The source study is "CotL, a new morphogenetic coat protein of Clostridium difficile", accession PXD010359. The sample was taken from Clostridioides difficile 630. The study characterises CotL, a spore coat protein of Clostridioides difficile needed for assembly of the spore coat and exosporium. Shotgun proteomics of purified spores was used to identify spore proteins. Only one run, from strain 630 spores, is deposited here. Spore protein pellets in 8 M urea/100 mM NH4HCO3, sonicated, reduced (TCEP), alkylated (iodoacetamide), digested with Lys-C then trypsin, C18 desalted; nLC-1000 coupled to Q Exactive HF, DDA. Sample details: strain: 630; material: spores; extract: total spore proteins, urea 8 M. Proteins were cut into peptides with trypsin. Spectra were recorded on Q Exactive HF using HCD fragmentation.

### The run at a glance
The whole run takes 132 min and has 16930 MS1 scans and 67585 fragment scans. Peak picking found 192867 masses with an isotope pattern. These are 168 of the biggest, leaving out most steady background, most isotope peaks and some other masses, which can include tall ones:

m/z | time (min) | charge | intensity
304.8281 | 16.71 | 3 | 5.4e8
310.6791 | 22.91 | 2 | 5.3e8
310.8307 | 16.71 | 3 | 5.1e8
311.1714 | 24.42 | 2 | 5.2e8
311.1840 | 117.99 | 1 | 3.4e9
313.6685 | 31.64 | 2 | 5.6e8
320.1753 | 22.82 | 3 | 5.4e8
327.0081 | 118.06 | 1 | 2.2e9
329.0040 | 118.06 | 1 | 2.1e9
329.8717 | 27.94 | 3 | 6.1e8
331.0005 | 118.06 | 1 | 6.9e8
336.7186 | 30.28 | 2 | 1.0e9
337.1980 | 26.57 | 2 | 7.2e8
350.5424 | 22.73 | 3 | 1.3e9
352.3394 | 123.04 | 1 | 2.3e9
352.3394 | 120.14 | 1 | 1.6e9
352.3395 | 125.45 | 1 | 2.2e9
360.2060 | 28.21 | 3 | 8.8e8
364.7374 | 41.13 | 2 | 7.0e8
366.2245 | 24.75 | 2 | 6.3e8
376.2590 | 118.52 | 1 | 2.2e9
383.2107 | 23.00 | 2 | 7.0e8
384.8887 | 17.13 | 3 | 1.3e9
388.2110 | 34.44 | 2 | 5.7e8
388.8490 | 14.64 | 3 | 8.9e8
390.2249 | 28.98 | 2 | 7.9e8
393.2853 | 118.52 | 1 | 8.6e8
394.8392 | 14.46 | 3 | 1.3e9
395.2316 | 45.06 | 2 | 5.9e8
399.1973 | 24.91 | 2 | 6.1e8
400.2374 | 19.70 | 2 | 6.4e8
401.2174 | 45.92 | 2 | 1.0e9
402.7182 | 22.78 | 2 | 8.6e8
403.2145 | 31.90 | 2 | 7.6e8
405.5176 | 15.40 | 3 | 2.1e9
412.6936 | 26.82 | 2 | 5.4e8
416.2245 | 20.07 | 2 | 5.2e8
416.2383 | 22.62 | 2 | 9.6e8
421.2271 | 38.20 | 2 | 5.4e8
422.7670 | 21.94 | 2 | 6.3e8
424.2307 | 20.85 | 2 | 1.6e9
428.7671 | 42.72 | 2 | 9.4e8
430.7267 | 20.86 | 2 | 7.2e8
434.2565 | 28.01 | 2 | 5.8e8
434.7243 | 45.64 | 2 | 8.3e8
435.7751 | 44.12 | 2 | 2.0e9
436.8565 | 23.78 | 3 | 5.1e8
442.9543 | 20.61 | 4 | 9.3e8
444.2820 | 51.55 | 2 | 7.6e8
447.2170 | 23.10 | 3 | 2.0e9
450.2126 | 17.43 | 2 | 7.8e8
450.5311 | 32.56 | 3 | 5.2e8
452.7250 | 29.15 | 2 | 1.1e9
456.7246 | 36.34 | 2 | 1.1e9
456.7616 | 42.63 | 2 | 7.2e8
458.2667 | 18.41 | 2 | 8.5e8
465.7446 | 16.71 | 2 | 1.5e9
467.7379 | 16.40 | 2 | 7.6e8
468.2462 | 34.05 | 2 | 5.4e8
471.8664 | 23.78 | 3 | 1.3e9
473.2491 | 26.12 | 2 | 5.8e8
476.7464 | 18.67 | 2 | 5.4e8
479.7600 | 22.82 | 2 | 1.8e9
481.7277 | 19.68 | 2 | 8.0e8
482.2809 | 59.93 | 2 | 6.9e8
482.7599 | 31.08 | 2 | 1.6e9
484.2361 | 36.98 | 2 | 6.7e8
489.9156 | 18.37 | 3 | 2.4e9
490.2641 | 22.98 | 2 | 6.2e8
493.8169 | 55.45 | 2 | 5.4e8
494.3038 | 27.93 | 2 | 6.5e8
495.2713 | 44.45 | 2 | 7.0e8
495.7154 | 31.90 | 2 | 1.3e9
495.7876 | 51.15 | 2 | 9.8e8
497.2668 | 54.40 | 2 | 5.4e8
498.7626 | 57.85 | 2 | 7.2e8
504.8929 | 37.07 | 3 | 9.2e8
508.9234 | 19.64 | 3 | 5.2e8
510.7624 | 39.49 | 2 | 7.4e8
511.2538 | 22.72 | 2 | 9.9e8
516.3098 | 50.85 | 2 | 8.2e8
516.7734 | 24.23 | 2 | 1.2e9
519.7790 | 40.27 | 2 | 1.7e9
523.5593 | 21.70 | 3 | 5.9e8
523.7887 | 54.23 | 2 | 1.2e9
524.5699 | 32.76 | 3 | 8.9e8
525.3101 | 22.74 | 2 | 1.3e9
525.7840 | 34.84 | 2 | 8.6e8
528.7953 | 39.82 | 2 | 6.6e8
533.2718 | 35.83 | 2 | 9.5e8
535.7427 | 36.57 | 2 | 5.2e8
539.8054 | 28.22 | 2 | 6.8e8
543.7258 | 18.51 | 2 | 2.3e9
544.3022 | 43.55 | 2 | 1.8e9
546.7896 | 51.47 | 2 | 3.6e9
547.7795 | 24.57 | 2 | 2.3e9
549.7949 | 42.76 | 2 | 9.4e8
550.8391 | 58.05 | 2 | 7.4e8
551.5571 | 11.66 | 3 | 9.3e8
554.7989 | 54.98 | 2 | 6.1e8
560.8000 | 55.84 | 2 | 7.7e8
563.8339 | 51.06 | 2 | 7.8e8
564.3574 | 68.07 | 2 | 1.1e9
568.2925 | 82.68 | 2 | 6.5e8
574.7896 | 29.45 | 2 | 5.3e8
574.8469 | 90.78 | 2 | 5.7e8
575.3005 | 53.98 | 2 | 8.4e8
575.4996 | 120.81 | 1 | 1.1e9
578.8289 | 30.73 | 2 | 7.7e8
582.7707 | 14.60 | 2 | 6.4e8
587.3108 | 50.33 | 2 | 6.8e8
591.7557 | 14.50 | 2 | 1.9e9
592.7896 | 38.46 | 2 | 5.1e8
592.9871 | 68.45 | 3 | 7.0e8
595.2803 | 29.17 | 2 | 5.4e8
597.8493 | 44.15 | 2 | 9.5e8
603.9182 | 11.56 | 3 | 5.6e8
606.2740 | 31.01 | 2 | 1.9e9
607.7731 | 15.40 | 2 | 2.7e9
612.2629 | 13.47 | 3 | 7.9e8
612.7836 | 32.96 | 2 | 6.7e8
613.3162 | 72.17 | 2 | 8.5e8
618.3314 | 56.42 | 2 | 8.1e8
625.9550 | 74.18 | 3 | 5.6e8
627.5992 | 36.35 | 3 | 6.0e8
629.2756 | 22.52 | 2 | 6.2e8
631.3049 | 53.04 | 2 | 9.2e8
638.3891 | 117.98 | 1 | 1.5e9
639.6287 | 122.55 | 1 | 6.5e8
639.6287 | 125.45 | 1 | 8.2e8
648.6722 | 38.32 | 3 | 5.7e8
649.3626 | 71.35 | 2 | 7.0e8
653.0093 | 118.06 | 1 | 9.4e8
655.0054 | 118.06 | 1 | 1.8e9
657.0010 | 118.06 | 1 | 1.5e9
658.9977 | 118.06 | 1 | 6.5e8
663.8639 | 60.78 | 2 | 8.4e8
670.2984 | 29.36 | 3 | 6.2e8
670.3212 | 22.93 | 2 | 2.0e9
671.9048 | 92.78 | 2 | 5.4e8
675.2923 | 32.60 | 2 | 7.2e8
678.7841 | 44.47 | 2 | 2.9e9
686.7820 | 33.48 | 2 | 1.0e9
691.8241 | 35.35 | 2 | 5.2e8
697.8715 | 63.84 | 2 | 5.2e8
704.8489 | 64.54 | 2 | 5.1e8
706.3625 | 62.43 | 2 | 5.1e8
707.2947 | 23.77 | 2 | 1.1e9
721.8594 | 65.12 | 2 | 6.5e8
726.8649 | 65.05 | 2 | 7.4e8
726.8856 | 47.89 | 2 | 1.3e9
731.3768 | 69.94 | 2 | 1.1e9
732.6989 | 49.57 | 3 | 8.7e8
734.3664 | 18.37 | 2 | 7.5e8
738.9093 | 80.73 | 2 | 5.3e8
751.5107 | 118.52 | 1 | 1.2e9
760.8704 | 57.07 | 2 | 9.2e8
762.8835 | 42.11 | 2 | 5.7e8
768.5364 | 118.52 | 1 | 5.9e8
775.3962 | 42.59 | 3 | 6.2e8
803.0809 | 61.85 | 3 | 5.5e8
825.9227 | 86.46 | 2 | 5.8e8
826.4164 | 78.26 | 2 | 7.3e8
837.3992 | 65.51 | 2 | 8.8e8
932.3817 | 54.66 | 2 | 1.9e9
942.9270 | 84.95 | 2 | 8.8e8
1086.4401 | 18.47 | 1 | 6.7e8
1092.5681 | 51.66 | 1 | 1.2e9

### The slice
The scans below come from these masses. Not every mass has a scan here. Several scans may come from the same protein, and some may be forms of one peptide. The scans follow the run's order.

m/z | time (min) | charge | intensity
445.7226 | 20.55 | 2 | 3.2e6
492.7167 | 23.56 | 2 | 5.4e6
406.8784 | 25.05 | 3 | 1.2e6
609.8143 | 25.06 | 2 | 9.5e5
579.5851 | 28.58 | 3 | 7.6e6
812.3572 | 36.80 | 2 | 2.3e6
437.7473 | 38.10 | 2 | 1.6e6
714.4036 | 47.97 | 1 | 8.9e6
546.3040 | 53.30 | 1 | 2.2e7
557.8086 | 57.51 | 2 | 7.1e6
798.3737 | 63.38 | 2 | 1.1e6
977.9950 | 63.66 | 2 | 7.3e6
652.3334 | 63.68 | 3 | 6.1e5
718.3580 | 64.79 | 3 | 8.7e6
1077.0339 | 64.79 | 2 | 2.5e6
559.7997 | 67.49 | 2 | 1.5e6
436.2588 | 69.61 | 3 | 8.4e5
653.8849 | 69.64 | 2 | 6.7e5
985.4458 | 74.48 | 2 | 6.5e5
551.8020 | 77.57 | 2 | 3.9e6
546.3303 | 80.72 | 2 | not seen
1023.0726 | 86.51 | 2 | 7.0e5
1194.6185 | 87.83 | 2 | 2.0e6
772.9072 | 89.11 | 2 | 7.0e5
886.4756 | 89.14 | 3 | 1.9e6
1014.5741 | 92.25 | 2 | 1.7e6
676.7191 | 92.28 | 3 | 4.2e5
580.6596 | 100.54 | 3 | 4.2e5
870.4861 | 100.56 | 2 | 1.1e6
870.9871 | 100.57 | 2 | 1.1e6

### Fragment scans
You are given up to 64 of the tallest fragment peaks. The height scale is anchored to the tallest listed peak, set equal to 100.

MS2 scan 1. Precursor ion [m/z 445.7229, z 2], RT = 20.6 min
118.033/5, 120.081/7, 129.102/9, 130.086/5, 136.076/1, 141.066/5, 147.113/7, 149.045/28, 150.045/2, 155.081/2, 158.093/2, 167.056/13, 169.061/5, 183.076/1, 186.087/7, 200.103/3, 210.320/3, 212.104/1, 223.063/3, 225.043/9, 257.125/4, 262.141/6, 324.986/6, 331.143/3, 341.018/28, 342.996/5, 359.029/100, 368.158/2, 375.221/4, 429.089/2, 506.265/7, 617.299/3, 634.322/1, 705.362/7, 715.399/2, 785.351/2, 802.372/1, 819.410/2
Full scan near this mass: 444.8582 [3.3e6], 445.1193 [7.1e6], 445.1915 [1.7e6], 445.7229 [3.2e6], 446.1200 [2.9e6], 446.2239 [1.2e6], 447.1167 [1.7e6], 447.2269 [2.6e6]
Interpreted peaks: 129.10: y1-H2O; 186.09: b2; 705.36: y6; 147.11: y1; 506.27: y4; 262.14: y2; 169.06: b2-NH3; 130.09: y1-NH3; 257.13: b3; 375.22: y3; 617.30: y5-NH3; 331.14: int(AQM); 819.41: y7; 158.09: a2; 368.16: b4-NH3; 802.37: y7-NH3; 634.32: y5
Best candidate: ANAQMLDK - 99%
Protein: Ribosome-recycling factor (frr, Q185S5)

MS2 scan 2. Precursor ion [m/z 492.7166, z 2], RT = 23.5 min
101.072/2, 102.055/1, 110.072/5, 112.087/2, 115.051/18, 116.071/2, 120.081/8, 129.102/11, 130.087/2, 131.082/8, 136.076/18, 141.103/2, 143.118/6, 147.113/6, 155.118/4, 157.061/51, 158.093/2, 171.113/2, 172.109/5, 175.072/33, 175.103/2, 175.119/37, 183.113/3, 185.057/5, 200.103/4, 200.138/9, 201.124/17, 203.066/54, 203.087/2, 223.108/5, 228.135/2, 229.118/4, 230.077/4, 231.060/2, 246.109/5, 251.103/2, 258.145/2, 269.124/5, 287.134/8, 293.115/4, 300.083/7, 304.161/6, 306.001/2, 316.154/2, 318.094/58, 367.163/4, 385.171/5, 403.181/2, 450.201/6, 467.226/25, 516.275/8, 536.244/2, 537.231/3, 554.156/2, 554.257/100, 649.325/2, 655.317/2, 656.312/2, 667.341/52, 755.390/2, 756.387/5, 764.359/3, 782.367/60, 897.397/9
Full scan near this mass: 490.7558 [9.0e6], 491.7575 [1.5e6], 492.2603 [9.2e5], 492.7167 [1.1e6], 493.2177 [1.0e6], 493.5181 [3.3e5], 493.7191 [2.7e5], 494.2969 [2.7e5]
Interpreted peaks: 554.26: y4; 782.37: y6; 318.09: b3; 203.07: b2; 667.34: y5; 175.12: y1; 175.07: a2; 467.23: y3; 136.08: Imm-Y; 201.12: int(LS); 897.40: y7; 287.13: y2-NH3; 300.08: b3-H2O; 450.20: y3-NH3; 304.16: y2; 185.06: b2-H2O; 223.11: int(SY-CO); 229.12: int(DL); 293.12: int(YE); 537.23: y4-NH3; 183.11: int(LS-H2O); 764.36: y6-H2O; 231.06: int(DD); 536.24: y4-H2O; 251.10: int(SY); 158.09: y1-NH3; 112.09: Imm-R-NH3; 649.33: y5-H2O; 102.06: Imm-E
Best candidate: SDDLSYER - 99%
Protein: Bifunctional protein FolD (folD, Q189R8)

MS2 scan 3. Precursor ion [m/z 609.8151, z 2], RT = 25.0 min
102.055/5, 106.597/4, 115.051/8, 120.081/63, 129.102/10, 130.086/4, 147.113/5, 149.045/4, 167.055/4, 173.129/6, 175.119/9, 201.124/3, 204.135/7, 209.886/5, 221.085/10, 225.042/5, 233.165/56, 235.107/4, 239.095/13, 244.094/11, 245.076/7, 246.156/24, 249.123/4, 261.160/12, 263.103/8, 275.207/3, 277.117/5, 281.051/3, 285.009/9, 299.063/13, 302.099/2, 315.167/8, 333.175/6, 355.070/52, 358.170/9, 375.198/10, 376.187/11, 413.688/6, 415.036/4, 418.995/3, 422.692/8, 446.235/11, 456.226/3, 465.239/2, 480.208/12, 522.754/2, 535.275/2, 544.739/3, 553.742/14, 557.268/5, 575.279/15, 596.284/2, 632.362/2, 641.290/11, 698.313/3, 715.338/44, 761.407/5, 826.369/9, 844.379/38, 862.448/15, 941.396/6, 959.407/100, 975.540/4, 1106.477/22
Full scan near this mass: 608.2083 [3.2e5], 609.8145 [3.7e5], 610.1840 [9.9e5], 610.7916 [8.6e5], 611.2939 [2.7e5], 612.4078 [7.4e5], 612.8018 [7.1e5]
Interpreted peaks: 862.45: y7; 244.09: b3; 129.10: y1-H2O; 115.05: b2; 102.06: Imm-E; 147.11: y1; 761.41: y6; 975.54: y8; 130.09: y1-NH3; 275.21: y2; 632.36: y5
Best candidate: GGELTEDELKK - 90%
Protein: Ribosome-recycling factor (frr, Q185S5)

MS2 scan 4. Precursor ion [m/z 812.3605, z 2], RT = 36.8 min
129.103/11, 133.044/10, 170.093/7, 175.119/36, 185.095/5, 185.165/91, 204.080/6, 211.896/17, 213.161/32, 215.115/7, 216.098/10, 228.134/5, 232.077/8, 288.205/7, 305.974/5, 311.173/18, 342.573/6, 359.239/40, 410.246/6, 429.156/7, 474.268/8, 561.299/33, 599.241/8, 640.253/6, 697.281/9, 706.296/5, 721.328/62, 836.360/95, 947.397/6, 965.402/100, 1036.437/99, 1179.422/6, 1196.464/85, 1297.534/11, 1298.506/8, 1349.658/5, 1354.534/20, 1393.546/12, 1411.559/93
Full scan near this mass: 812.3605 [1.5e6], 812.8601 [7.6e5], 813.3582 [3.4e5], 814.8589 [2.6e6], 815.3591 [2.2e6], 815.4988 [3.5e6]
Interpreted peaks: 965.40: y8; 1036.44: y9; 836.36: y7; 1411.56: y13; 185.17: a2; 1196.46: y10; 721.33: y6; 359.24: y3; 175.12: y1; 561.30: y5; 213.16: b2; 1354.53: y12; 1393.55: y13-H2O; 1297.53: y11; 133.04: Imm-C(cam); 216.10: int(GGT); 697.28: y13-H2O++; 232.08: int(C(+57.02)A); 474.27: y4; 288.21: y2; 640.25: y11-H2O++; 204.08: int(C(+57.02)A-CO); 410.25: b5-H2O; 947.40: y8-H2O; 228.13: int(LGG)
Best candidate: VLGGTC(+57.02)AEDC(+57.02)SDAIR - 99%
Protein: Iron-containing alcohol dehydrogenase (CD630_02740, Q18D18)

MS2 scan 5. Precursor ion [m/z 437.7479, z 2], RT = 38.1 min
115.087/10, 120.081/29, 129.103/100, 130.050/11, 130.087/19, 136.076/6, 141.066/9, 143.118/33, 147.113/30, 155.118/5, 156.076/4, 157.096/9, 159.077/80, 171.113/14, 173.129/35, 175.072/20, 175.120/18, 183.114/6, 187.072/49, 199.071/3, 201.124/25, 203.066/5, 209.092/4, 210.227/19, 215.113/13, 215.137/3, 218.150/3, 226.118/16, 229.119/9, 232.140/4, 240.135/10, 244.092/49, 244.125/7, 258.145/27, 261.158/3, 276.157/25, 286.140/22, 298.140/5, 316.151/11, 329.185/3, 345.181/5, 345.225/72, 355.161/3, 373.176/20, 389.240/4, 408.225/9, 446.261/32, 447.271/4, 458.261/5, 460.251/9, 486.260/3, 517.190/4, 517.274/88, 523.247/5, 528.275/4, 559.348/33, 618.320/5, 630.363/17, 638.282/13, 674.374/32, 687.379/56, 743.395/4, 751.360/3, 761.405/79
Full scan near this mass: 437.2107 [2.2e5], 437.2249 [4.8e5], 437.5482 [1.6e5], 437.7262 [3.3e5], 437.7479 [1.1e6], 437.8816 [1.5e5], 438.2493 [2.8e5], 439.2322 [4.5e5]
Interpreted peaks: 129.10: y1-H2O; 761.41: y7; 173.13: a2; 559.35: y5; 674.37: y6; 446.26: y4; 147.11: y1; 258.15: y2-H2O; 201.12: b2; 276.16: y2; 286.14: int(DLG); 373.18: int(SDLG); 130.09: y1-NH3; 316.15: b3; 183.11: b2-H2O; 298.14: b3-H2O; 458.26: a5; 743.40: y7-H2O; 389.24: y3; 486.26: b5
Best candidate: LSDLGIEK - 99%
Protein: Iron-containing alcohol dehydrogenase (CD630_02740, Q18D18)

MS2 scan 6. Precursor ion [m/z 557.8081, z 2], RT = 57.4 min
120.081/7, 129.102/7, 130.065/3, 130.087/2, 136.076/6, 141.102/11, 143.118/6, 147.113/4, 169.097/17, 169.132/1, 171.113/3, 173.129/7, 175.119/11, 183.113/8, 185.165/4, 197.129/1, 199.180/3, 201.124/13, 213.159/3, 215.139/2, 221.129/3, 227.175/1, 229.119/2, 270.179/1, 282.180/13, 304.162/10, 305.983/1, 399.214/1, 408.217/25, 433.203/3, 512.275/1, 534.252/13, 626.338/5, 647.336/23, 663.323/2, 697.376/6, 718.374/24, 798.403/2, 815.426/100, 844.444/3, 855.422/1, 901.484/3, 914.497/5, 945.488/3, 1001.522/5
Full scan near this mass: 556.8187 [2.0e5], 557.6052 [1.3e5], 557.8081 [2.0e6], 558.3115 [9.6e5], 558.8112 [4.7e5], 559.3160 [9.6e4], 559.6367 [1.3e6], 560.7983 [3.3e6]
Interpreted peaks: 815.43: y7; 408.22: y7++; 718.37: y6; 647.34: y5; 169.10: int(PA); 282.18: b3-H2O; 534.25: y4; 201.12: b2; 175.12: y1; 141.10: int(PA-CO); 304.16: y2; 183.11: b2-H2O; 173.13: a2; 1001.52: y9; 914.50: y8; 433.20: y3; 798.40: y7-NH3; 215.14: int(LT); 512.28: int(PALTE); 197.13: int(VP); 399.21: y7-H2O++; 169.13: int(VP-CO)
Best candidate: LSVPALTEER - 99%
Protein: Ribosome-recycling factor (frr, Q185S5)

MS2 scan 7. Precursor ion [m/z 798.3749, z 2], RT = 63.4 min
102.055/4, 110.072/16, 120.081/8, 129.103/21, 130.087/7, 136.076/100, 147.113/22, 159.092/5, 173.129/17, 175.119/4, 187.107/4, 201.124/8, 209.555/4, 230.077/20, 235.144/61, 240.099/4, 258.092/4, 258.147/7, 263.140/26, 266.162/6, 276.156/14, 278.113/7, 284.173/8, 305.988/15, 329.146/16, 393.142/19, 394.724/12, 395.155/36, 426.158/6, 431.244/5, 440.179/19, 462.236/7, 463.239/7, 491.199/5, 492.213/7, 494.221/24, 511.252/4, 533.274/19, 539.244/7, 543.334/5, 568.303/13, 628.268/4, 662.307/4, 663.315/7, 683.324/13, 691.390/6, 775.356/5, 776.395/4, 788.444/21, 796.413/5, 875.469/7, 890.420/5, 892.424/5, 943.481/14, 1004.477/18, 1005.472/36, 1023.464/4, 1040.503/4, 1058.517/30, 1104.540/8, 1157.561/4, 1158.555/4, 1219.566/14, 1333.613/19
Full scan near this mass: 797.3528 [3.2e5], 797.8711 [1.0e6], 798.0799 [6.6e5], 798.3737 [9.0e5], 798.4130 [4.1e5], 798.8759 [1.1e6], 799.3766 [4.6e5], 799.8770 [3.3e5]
Interpreted peaks: 136.08: Imm-Y; 235.14: a2; 1005.47: y8 isotope; 263.14: b2; 494.22: y8-NH3++; 147.11: y1; 129.10: y1-H2O; 533.27: y4; 393.14: int(YND); 1004.48: y8; 329.15: int(NDV); 276.16: y2; 492.21: b4; 130.09: y1-NH3; 258.15: y2-H2O; 462.24: y3; 890.42: y7; 159.09: Imm-W; 102.06: Imm-E
Best candidate: VYNDVNDLEAWEK selected as M+1 - 70% or VYNDVN(+0.98)DLEAWEK - 25%
The extra dalton could be deamidation or an isotope peak.
Protein: Iron-containing alcohol dehydrogenase (CD630_02740, Q18D18)

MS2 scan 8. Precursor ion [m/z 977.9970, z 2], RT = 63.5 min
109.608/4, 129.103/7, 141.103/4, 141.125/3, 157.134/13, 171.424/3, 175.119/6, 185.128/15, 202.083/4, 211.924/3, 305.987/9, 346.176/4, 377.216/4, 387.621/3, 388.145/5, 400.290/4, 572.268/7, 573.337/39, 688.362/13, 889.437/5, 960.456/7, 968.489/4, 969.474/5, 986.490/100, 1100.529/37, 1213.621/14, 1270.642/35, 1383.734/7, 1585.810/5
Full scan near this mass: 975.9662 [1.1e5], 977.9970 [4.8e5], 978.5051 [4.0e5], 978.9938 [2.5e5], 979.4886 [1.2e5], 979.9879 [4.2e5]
Interpreted peaks: 986.49: y9; 573.34: y5; 1100.53: y10; 1270.64: y12; 185.13: b2; 1213.62: y11; 688.36: y6; 157.13: a2; 1383.73: y13; 572.27: b6; 175.12: y1; 388.15: int(ANSD); 969.47: precursor-NH3++; 889.44: y8; 202.08: int(NS); 968.49: y9-H2O
Best candidate: AIANSDLGLNPSNDGEVIR - 99%
Protein: Ribosome-recycling factor (frr, Q185S5)

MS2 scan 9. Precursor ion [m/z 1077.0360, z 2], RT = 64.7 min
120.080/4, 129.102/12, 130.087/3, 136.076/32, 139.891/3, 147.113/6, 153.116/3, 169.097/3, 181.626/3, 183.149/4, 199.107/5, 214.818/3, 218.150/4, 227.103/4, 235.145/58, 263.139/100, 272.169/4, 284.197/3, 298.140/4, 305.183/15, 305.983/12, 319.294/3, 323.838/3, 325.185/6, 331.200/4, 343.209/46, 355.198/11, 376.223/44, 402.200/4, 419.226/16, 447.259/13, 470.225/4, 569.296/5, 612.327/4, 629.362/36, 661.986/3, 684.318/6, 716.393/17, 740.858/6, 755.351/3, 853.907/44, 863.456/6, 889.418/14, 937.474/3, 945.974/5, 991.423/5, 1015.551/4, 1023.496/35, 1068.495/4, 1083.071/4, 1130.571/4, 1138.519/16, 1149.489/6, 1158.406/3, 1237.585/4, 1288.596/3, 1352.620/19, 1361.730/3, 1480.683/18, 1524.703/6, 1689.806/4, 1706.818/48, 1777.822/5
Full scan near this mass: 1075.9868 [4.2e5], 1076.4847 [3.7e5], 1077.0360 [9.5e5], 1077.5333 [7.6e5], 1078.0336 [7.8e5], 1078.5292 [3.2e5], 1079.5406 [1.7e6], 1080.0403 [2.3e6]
Interpreted peaks: 263.14: b2; 235.15: a2; 1706.82: y15; 376.22: b3; 853.91: y15++; 629.36: y6; 1023.50: y9; 136.08: Imm-Y; 1352.62: y12; 716.39: y7; 419.23: y4; 1138.52: y10; 305.18: y3; 889.42: y16++; 447.26: b4; 129.10: y1-H2O; 355.20: int(PEK); 147.11: y1; 740.86: y13++; 1524.70: b13; 863.46: y8; 325.19: int(PIN); 684.32: int(PEKDVD); 1777.82: y16; 945.97: y17++; 199.11: int(PE-CO); 569.30: int(PEKDV); 1130.57: b10; 120.08: Imm-F; 298.14: int(APE); 402.20: y4-NH3; 227.10: int(PE); 612.33: y6-NH3; 1237.59: y11; 218.15: y2; 1015.55: b9; 470.23: int(PEKD); 284.20: int(VIA); 130.09: y1-NH3; 169.10: int(AP)
Best candidate: YVIAPEKDVDC(+57.02)FSPINSAK - 99%
Protein: Bifunctional protein FolD (folD, Q189R8)

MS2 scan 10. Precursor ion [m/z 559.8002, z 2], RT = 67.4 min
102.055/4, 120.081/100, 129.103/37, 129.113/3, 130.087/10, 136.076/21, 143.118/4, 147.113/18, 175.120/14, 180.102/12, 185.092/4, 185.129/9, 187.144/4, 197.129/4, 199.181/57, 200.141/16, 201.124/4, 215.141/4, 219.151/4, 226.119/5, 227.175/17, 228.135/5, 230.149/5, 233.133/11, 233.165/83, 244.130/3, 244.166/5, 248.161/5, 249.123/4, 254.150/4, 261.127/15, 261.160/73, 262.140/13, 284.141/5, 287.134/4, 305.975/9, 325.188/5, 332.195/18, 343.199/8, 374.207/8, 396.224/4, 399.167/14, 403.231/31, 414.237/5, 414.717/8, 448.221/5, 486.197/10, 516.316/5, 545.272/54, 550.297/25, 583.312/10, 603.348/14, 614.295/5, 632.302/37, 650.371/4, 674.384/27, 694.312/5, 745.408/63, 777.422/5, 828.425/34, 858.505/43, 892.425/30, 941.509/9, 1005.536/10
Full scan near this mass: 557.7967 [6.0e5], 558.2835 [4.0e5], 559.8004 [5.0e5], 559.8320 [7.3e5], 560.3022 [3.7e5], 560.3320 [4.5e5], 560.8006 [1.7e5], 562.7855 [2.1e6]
Interpreted peaks: 199.18: a2; 545.27: y4; 632.30: y5; 129.10: y1-H2O; 828.43: y7-CH4SO; 892.43: y7; 147.11: y1; 227.18: b2; 399.17: int(PWD); 262.14: y2; 130.09: y1-NH3; 486.20: int(SPWD); 941.51: y8-CH4SO; 374.21: b3; 448.22: y3; 614.30: y5-H2O; 244.13: y2-H2O
Best candidate: ILM(+15.99)ISPWDK - 99%
Protein: Ribosome-recycling factor (frr, Q185S5)
Looks chimeric with: IFLAASLAANK (2+), giving 261.16: b2; 332.20: y3; 403.23: y4; 516.32: b5; 603.35: b6; 674.38: y7; 858.51: b9

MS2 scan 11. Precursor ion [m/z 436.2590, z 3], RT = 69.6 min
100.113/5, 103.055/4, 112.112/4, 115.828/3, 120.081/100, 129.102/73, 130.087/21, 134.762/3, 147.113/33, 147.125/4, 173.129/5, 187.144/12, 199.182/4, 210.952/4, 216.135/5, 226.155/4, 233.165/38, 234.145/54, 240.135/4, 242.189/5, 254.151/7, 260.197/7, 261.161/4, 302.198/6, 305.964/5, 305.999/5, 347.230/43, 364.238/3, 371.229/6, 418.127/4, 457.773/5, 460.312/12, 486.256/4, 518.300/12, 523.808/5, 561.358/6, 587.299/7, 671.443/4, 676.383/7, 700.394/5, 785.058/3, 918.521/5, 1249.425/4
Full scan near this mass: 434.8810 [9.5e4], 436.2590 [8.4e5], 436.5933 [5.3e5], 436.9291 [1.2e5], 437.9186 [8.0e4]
Interpreted peaks: 120.08: Imm-F; 129.10: y1-H2O; 234.15: y2; 347.23: y3; 233.17: a2; 147.11: y1; 130.09: y1-NH3; 518.30: b4; 460.31: y4; 676.38: y6; 561.36: y5; 371.23: int(IKE); 918.52: y8; 216.14: y2-H2O; 523.81: y9++; 486.26: int(KEID); 261.16: b2
Best candidate: FIKEIDTLLSK - 99%
Protein: Ribosome-recycling factor (frr, Q185S5)

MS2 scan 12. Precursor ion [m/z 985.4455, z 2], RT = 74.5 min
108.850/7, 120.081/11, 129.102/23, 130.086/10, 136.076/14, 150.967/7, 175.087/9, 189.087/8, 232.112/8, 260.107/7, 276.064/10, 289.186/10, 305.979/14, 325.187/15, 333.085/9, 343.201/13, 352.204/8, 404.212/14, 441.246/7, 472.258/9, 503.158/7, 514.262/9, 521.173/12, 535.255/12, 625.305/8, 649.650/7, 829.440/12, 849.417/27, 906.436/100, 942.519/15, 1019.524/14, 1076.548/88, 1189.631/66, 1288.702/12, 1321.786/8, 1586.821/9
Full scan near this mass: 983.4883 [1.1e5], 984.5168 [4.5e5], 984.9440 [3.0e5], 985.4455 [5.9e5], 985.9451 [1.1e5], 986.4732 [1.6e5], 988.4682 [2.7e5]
Interpreted peaks: 906.44: y10; 1076.55: y12; 1189.63: y13; 849.42: y9; 129.10: y1-H2O; 1019.52: y11; 404.21: y4; 535.26: y5; 521.17: b5; 1288.70: y14; 276.06: int(C(+57.02)D); 130.09: y1-NH3; 289.19: y3; 333.09: int(GC(+57.02)D); 232.11: int(C(+57.02)V-CO); 189.09: b2; 503.16: b5-H2O; 260.11: int(C(+57.02)V)
Best candidate: STGC(+57.02)DC(+57.02)VLGLGGGSIMDAAK selected as M+1 - 99%
Protein: Iron-containing alcohol dehydrogenase (CD630_02740, Q18D18)

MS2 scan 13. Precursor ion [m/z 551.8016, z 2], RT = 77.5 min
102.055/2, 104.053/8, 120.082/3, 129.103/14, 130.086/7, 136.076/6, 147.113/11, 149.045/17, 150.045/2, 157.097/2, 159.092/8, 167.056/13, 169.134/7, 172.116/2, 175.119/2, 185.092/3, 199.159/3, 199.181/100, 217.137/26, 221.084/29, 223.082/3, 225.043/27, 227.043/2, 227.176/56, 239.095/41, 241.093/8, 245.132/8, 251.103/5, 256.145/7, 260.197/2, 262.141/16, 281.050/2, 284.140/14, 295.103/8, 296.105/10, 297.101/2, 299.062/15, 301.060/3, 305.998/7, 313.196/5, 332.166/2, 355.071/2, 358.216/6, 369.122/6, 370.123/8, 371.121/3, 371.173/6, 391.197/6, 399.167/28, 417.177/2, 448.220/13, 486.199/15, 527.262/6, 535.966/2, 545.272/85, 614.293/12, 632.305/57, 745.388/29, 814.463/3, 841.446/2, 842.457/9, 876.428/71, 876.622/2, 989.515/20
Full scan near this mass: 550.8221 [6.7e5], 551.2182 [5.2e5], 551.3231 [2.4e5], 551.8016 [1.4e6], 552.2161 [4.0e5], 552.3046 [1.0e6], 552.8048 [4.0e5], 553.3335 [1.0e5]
Relative to scan 10, the neutral mass is about 16.00 Da lighter. Shared peaks include that scan's b2, y1, y2, y3, y4 and y5. Moved by the same mass: scan 10's b3 to 358.22, y7 to 876.43.
Interpreted peaks: 199.18: a2; 545.27: y4; 876.43: y7; 632.31: y5; 227.18: b2; 745.39: y6; 399.17: int(PWD); 217.14: int(LM-CO); 989.52: y8; 262.14: y2; 486.20: int(SPWD); 284.14: int(PW); 129.10: y1-H2O; 448.22: y3; 614.29: y5-H2O; 147.11: y1; 159.09: Imm-W; 245.13: int(LM); 104.05: Imm-M; 130.09: y1-NH3; 256.15: int(PW-CO); 527.26: y4-H2O; 358.22: b3; 371.17: int(SPW); 185.09: int(SP); 332.17: int(MIS); 157.10: int(SP-CO)
Best candidate: ILMISPWDK - 99%
Protein: Ribosome-recycling factor (frr, Q185S5)

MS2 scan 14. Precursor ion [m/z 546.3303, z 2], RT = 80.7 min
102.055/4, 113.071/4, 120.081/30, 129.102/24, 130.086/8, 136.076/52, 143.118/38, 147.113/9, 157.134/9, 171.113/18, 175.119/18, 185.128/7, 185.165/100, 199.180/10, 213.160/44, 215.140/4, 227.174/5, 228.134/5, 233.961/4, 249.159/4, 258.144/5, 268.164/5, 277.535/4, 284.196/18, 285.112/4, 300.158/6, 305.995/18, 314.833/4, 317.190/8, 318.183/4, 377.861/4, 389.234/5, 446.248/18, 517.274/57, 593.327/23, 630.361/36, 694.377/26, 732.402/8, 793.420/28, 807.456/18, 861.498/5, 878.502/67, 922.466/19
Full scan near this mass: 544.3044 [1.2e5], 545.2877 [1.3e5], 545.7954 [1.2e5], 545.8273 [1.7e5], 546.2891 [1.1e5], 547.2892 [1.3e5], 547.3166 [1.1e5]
Interpreted peaks: none made
Best candidate: none found

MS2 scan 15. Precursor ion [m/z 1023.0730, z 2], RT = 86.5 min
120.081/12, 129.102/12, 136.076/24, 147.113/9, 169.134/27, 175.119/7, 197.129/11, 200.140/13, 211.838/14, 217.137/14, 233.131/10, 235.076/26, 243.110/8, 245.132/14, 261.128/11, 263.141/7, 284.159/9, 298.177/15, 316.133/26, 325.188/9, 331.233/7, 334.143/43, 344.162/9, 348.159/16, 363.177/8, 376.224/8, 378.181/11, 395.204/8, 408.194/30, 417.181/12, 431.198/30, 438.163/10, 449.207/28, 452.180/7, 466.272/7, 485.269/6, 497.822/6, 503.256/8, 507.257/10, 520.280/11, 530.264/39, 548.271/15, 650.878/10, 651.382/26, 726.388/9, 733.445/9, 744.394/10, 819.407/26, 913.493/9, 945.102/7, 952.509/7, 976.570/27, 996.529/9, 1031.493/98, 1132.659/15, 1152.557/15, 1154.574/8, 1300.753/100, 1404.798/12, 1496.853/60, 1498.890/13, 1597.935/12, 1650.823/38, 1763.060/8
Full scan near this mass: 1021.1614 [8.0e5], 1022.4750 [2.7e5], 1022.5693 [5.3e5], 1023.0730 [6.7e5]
Interpreted peaks: 1300.75: y14; 1496.85: y16; 334.14: b3; 530.26: b5-H2O; 449.21: int(SM(+15.99)IT); 976.57: y10; 316.13: b3-H2O; 651.38: y14++ isotope; 348.16: int(SM(+15.99)I); 548.27: b5; 1132.66: y12; 298.18: int(TPV); 200.14: y2-H2O; 129.10: y1-H2O; 1597.94: y17; 520.28: a5; 650.88: y14++; 744.39: b7; 147.11: y1; 726.39: b7-H2O; 733.45: y7; 325.19: int(VPAG); 331.23: y3
Best candidate: VSM(+15.99)ITPVPAGVGSVTTSILAK selected as M+1 - 90%
Protein: Bifunctional protein FolD (folD, Q189R8)

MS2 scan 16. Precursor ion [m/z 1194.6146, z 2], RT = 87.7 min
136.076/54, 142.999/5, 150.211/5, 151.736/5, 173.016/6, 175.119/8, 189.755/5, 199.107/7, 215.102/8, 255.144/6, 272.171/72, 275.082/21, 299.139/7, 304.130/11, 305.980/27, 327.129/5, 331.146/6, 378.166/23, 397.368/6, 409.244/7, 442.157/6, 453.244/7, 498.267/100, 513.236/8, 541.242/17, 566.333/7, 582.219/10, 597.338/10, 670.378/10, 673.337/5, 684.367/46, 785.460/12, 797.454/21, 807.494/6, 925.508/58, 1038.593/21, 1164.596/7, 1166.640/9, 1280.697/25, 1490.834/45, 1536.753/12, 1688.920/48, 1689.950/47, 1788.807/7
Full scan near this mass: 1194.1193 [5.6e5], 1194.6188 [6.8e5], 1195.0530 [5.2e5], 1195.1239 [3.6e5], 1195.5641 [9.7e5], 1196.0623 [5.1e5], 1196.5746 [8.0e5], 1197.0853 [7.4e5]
Interpreted peaks: 498.27: y4; 272.17: y2; 925.51: y9; 136.08: Imm-Y; 1688.92: y16; 684.37: y6; 1490.83: y14; 1280.70: y12; 378.17: b3; 797.45: y7; 1038.59: y10; 597.34: y5; 1166.64: y11; 175.12: y1; 215.10: b2; 566.33: int(PINQI); 409.24: int(PTPI); 453.24: int(PINQ); 199.11: int(TP); 255.14: y2-NH3; 442.16: int(DYY)
Best candidate: VDYYGTPTPINQIGAISVPEPR selected as M+1 - 99%
Protein: Ribosome-recycling factor (frr, Q185S5)

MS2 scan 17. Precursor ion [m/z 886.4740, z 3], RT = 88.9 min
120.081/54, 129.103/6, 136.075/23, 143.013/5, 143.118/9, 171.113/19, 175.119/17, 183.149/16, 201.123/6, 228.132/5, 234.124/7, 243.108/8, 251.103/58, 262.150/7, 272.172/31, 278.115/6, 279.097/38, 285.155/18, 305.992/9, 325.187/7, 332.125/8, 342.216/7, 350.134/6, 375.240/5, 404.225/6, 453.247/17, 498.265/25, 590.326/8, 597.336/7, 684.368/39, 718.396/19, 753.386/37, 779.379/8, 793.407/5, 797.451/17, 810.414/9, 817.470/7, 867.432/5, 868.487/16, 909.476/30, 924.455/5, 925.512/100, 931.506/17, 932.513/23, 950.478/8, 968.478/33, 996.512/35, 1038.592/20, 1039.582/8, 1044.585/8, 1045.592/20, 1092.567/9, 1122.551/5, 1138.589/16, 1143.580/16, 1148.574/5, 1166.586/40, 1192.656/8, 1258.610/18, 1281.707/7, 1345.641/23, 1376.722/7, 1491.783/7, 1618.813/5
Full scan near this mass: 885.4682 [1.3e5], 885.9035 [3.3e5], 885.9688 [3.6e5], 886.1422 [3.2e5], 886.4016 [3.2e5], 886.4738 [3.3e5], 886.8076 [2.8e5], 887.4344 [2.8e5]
Interpreted peaks: 925.51: y9; 251.10: int(DY-CO); 1166.59: b10; 684.37: y6; 279.10: int(DY); 968.48: b8; 272.17: y2; 498.27: y4; 136.08: Imm-Y; 1038.59: y10; 171.11: int(IG); 453.25: int(PINQ); 797.45: y7; 175.12: y1; 868.49: y8; 1138.59: a10; 143.12: int(IG-CO); 810.41: b6; 243.11: int(NQ); 950.48: b8-H2O; 325.19: int(PIN); 1376.72: b12; 597.34: y5; 201.12: int(IS); 1148.57: b10-H2O; 1618.81: b14; 867.43: b7; 228.13: int(IN)
Best candidate: IRVDYYGTPTPINQIGAISVPEPR selected as M+1 - 98%
Protein: Ribosome-recycling factor (frr, Q185S5)

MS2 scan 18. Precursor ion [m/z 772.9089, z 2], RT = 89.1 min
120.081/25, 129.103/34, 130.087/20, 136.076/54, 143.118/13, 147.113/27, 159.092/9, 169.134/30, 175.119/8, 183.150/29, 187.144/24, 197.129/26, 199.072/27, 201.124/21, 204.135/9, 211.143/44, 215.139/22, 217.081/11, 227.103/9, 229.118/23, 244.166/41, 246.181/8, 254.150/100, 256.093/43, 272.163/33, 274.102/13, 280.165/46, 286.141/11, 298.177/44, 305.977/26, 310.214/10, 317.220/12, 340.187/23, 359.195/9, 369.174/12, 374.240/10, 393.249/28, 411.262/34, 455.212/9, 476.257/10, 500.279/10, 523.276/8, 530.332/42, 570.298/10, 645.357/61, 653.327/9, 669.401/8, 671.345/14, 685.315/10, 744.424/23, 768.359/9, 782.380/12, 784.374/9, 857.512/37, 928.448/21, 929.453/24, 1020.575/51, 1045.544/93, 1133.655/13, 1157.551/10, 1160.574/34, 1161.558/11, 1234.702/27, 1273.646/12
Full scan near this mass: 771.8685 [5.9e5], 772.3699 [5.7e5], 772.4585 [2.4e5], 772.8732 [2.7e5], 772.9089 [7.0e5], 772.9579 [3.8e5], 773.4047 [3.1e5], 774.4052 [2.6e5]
Interpreted peaks: 254.15: b3-H2O; 1045.54: y9; 244.17: y2; 129.10: y1-H2O; 1160.57: y10; 272.16: b3; 147.11: y1; 340.19: int(PEL); 130.09: y1-NH3; 671.35: int(PELMVT); 1273.65: y11; 476.26: y4; 570.30: int(PELMV); 500.28: b5; 455.21: int(IDPE); 523.28: y9++
Best candidate: ASIIDPELMVTMPK - 90%
Protein: Iron-containing alcohol dehydrogenase (CD630_02740, Q18D18)

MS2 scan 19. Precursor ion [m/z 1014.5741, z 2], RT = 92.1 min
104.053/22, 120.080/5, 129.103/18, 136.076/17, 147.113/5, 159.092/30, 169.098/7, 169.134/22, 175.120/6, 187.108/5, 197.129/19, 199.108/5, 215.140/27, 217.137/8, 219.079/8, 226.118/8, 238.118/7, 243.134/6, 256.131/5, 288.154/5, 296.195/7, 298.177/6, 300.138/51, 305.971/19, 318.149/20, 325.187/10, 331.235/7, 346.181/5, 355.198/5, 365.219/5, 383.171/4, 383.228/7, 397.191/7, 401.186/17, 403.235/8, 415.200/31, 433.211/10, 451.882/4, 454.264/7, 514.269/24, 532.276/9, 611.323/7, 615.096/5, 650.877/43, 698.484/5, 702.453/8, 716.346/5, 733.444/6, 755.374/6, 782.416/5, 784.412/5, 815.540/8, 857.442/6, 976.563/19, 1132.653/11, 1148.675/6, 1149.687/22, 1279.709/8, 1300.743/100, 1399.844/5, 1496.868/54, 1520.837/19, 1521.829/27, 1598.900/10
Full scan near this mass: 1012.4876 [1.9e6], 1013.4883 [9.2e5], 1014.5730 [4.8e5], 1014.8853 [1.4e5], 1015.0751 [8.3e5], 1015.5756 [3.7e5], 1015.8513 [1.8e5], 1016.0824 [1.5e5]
Interpreted peaks: 1300.74: y14; 1496.87: y16; 300.14: b3-H2O; 650.88: y14++; 215.14: int(IT); 514.27: b5-H2O; 104.05: Imm-M; 169.13: int(PV-CO); 318.15: b3; 197.13: int(PV); 976.56: y10; 129.10: y1-H2O; 1132.65: y12; 325.19: int(VPAG); 433.21: int(SMIT); 532.28: b5; 219.08: int(SM); 226.12: int(PAG); 169.10: b2-H2O; 331.24: y3; 611.32: b6-H2O; 298.18: int(TPV); 733.44: y7; 365.22: int(PVPA); 199.11: int(TP); 346.18: int(MIT); 147.11: y1; 187.11: b2; 288.15: int(SVT)
Best candidate: VSMITPVPAGVGSVTTSILAK - 90%
Protein: Bifunctional protein FolD (folD, Q189R8)

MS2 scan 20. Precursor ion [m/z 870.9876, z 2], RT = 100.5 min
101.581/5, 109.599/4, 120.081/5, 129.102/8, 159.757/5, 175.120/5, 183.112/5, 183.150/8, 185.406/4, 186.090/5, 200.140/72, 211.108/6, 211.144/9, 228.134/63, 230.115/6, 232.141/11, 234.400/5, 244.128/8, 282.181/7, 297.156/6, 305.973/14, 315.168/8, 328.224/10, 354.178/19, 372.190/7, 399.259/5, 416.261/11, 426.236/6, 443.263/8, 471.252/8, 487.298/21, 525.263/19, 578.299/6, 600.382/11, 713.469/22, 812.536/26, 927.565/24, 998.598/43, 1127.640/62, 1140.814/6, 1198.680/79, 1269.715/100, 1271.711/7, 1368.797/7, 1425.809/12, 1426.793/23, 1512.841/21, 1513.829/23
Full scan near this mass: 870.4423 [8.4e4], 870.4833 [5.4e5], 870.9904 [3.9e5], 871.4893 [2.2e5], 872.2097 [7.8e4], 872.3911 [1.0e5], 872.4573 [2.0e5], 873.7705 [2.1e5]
Interpreted peaks: 1269.72: y13; 1198.68: y12; 200.14: a2; 228.13: b2; 1127.64: y11; 998.60: y10; 812.54: y8; 927.57: y9; 713.47: y7; 1512.84: y16; 487.30: y5; 354.18: b4-H2O; 525.26: b6-NH3; 1425.81: y15; 232.14: y2; 600.38: y6; 416.26: y4; 315.17: b3; 244.13: int(SGV); 471.25: b5; 443.26: a5; 1368.80: y14; 372.19: b4; 211.11: b2-NH3; 297.16: b3-H2O; 175.12: y1
Best candidate: NLSGVAAEADVLIAAIGR selected as M+1 - 99%
Protein: Bifunctional protein FolD (folD, Q189R8)

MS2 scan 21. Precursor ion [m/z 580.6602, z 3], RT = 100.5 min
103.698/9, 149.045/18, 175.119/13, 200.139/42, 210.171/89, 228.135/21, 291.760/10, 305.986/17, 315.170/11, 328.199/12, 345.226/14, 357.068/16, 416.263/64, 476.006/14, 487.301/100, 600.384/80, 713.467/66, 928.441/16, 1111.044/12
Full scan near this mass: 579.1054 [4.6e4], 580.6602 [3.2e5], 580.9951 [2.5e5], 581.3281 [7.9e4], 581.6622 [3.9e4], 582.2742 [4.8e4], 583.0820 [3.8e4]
Interpreted peaks: 487.30: y5; 600.38: y6; 713.47: y7; 416.26: y4; 200.14: a2; 228.14: b2; 928.44: b10; 345.23: y3; 175.12: y1; 328.20: y3-NH3; 315.17: b3
Best candidate: NLSGVAAEADVLIAAIGR - 99%
Protein: Bifunctional protein FolD (folD, Q189R8)

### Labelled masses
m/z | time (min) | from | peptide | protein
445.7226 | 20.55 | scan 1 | ANAQMLDK | frr
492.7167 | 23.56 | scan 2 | SDDLSYER | folD
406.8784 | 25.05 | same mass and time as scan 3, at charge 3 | GGELTEDELKK | frr
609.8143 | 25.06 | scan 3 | GGELTEDELKK | frr
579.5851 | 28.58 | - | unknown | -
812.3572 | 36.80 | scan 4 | VLGGTC(+57.02)AEDC(+57.02)SDAIR | Iron-containing alcohol dehydrogenase (Q18D18)
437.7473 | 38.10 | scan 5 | LSDLGIEK | Iron-containing alcohol dehydrogenase (Q18D18)
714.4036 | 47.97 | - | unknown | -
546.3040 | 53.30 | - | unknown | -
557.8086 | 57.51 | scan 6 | LSVPALTEER | frr
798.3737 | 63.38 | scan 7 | VYNDVNDLEAWEK selected as M+1 (uncertain) | Iron-containing alcohol dehydrogenase (Q18D18)
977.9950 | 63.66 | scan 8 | AIANSDLGLNPSNDGEVIR | frr
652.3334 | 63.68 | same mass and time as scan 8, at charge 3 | AIANSDLGLNPSNDGEVIR | frr
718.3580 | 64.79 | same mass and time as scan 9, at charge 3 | YVIAPEKDVDC(+57.02)FSPINSAK | folD
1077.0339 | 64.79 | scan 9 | YVIAPEKDVDC(+57.02)FSPINSAK | folD
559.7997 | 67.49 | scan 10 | ILM(+15.99)ISPWDK | frr
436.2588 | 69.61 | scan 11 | FIKEIDTLLSK | frr
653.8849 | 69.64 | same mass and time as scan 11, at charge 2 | FIKEIDTLLSK | frr
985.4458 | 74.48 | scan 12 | STGC(+57.02)DC(+57.02)VLGLGGGSIMDAAK selected as M+1 | Iron-containing alcohol dehydrogenase (Q18D18)
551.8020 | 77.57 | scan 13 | ILMISPWDK | frr
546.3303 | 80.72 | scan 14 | unknown | -
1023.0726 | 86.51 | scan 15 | VSM(+15.99)ITPVPAGVGSVTTSILAK selected as M+1 | folD
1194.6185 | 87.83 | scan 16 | VDYYGTPTPINQIGAISVPEPR selected as M+1 | frr
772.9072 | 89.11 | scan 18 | ASIIDPELMVTMPK | Iron-containing alcohol dehydrogenase (Q18D18)
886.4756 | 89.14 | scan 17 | IRVDYYGTPTPINQIGAISVPEPR selected as M+1 | frr
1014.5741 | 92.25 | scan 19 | VSMITPVPAGVGSVTTSILAK | folD
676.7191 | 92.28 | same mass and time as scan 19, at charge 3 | VSMITPVPAGVGSVTTSILAK | folD
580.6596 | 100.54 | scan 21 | NLSGVAAEADVLIAAIGR | folD
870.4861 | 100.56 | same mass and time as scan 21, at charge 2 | NLSGVAAEADVLIAAIGR | folD
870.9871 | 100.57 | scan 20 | NLSGVAAEADVLIAAIGR selected as M+1 | folD

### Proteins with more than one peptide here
- Scans 1, 3, 6, 8, 10, 11, 13, 16 and 17: 8 peptides of Ribosome-recycling factor (frr, Q185S5). These scans cover residues 32-72, 81-109, 145-155 and 167-177 of its 185 residues.
- Scans 2, 9, 15, 19, 20 and 21: 4 peptides of Bifunctional protein FolD (folD, Q189R8). These scans cover residues 46-53, 113-131, 197-214 and 255-275 of its 287 residues.
- Scans 4, 5, 7, 12 and 18: 5 peptides of Iron-containing alcohol dehydrogenase (CD630_02740, Q18D18). These scans cover residues 85-104, 171-184, 229-241, 305-319 and 331-338 of its 376 residues.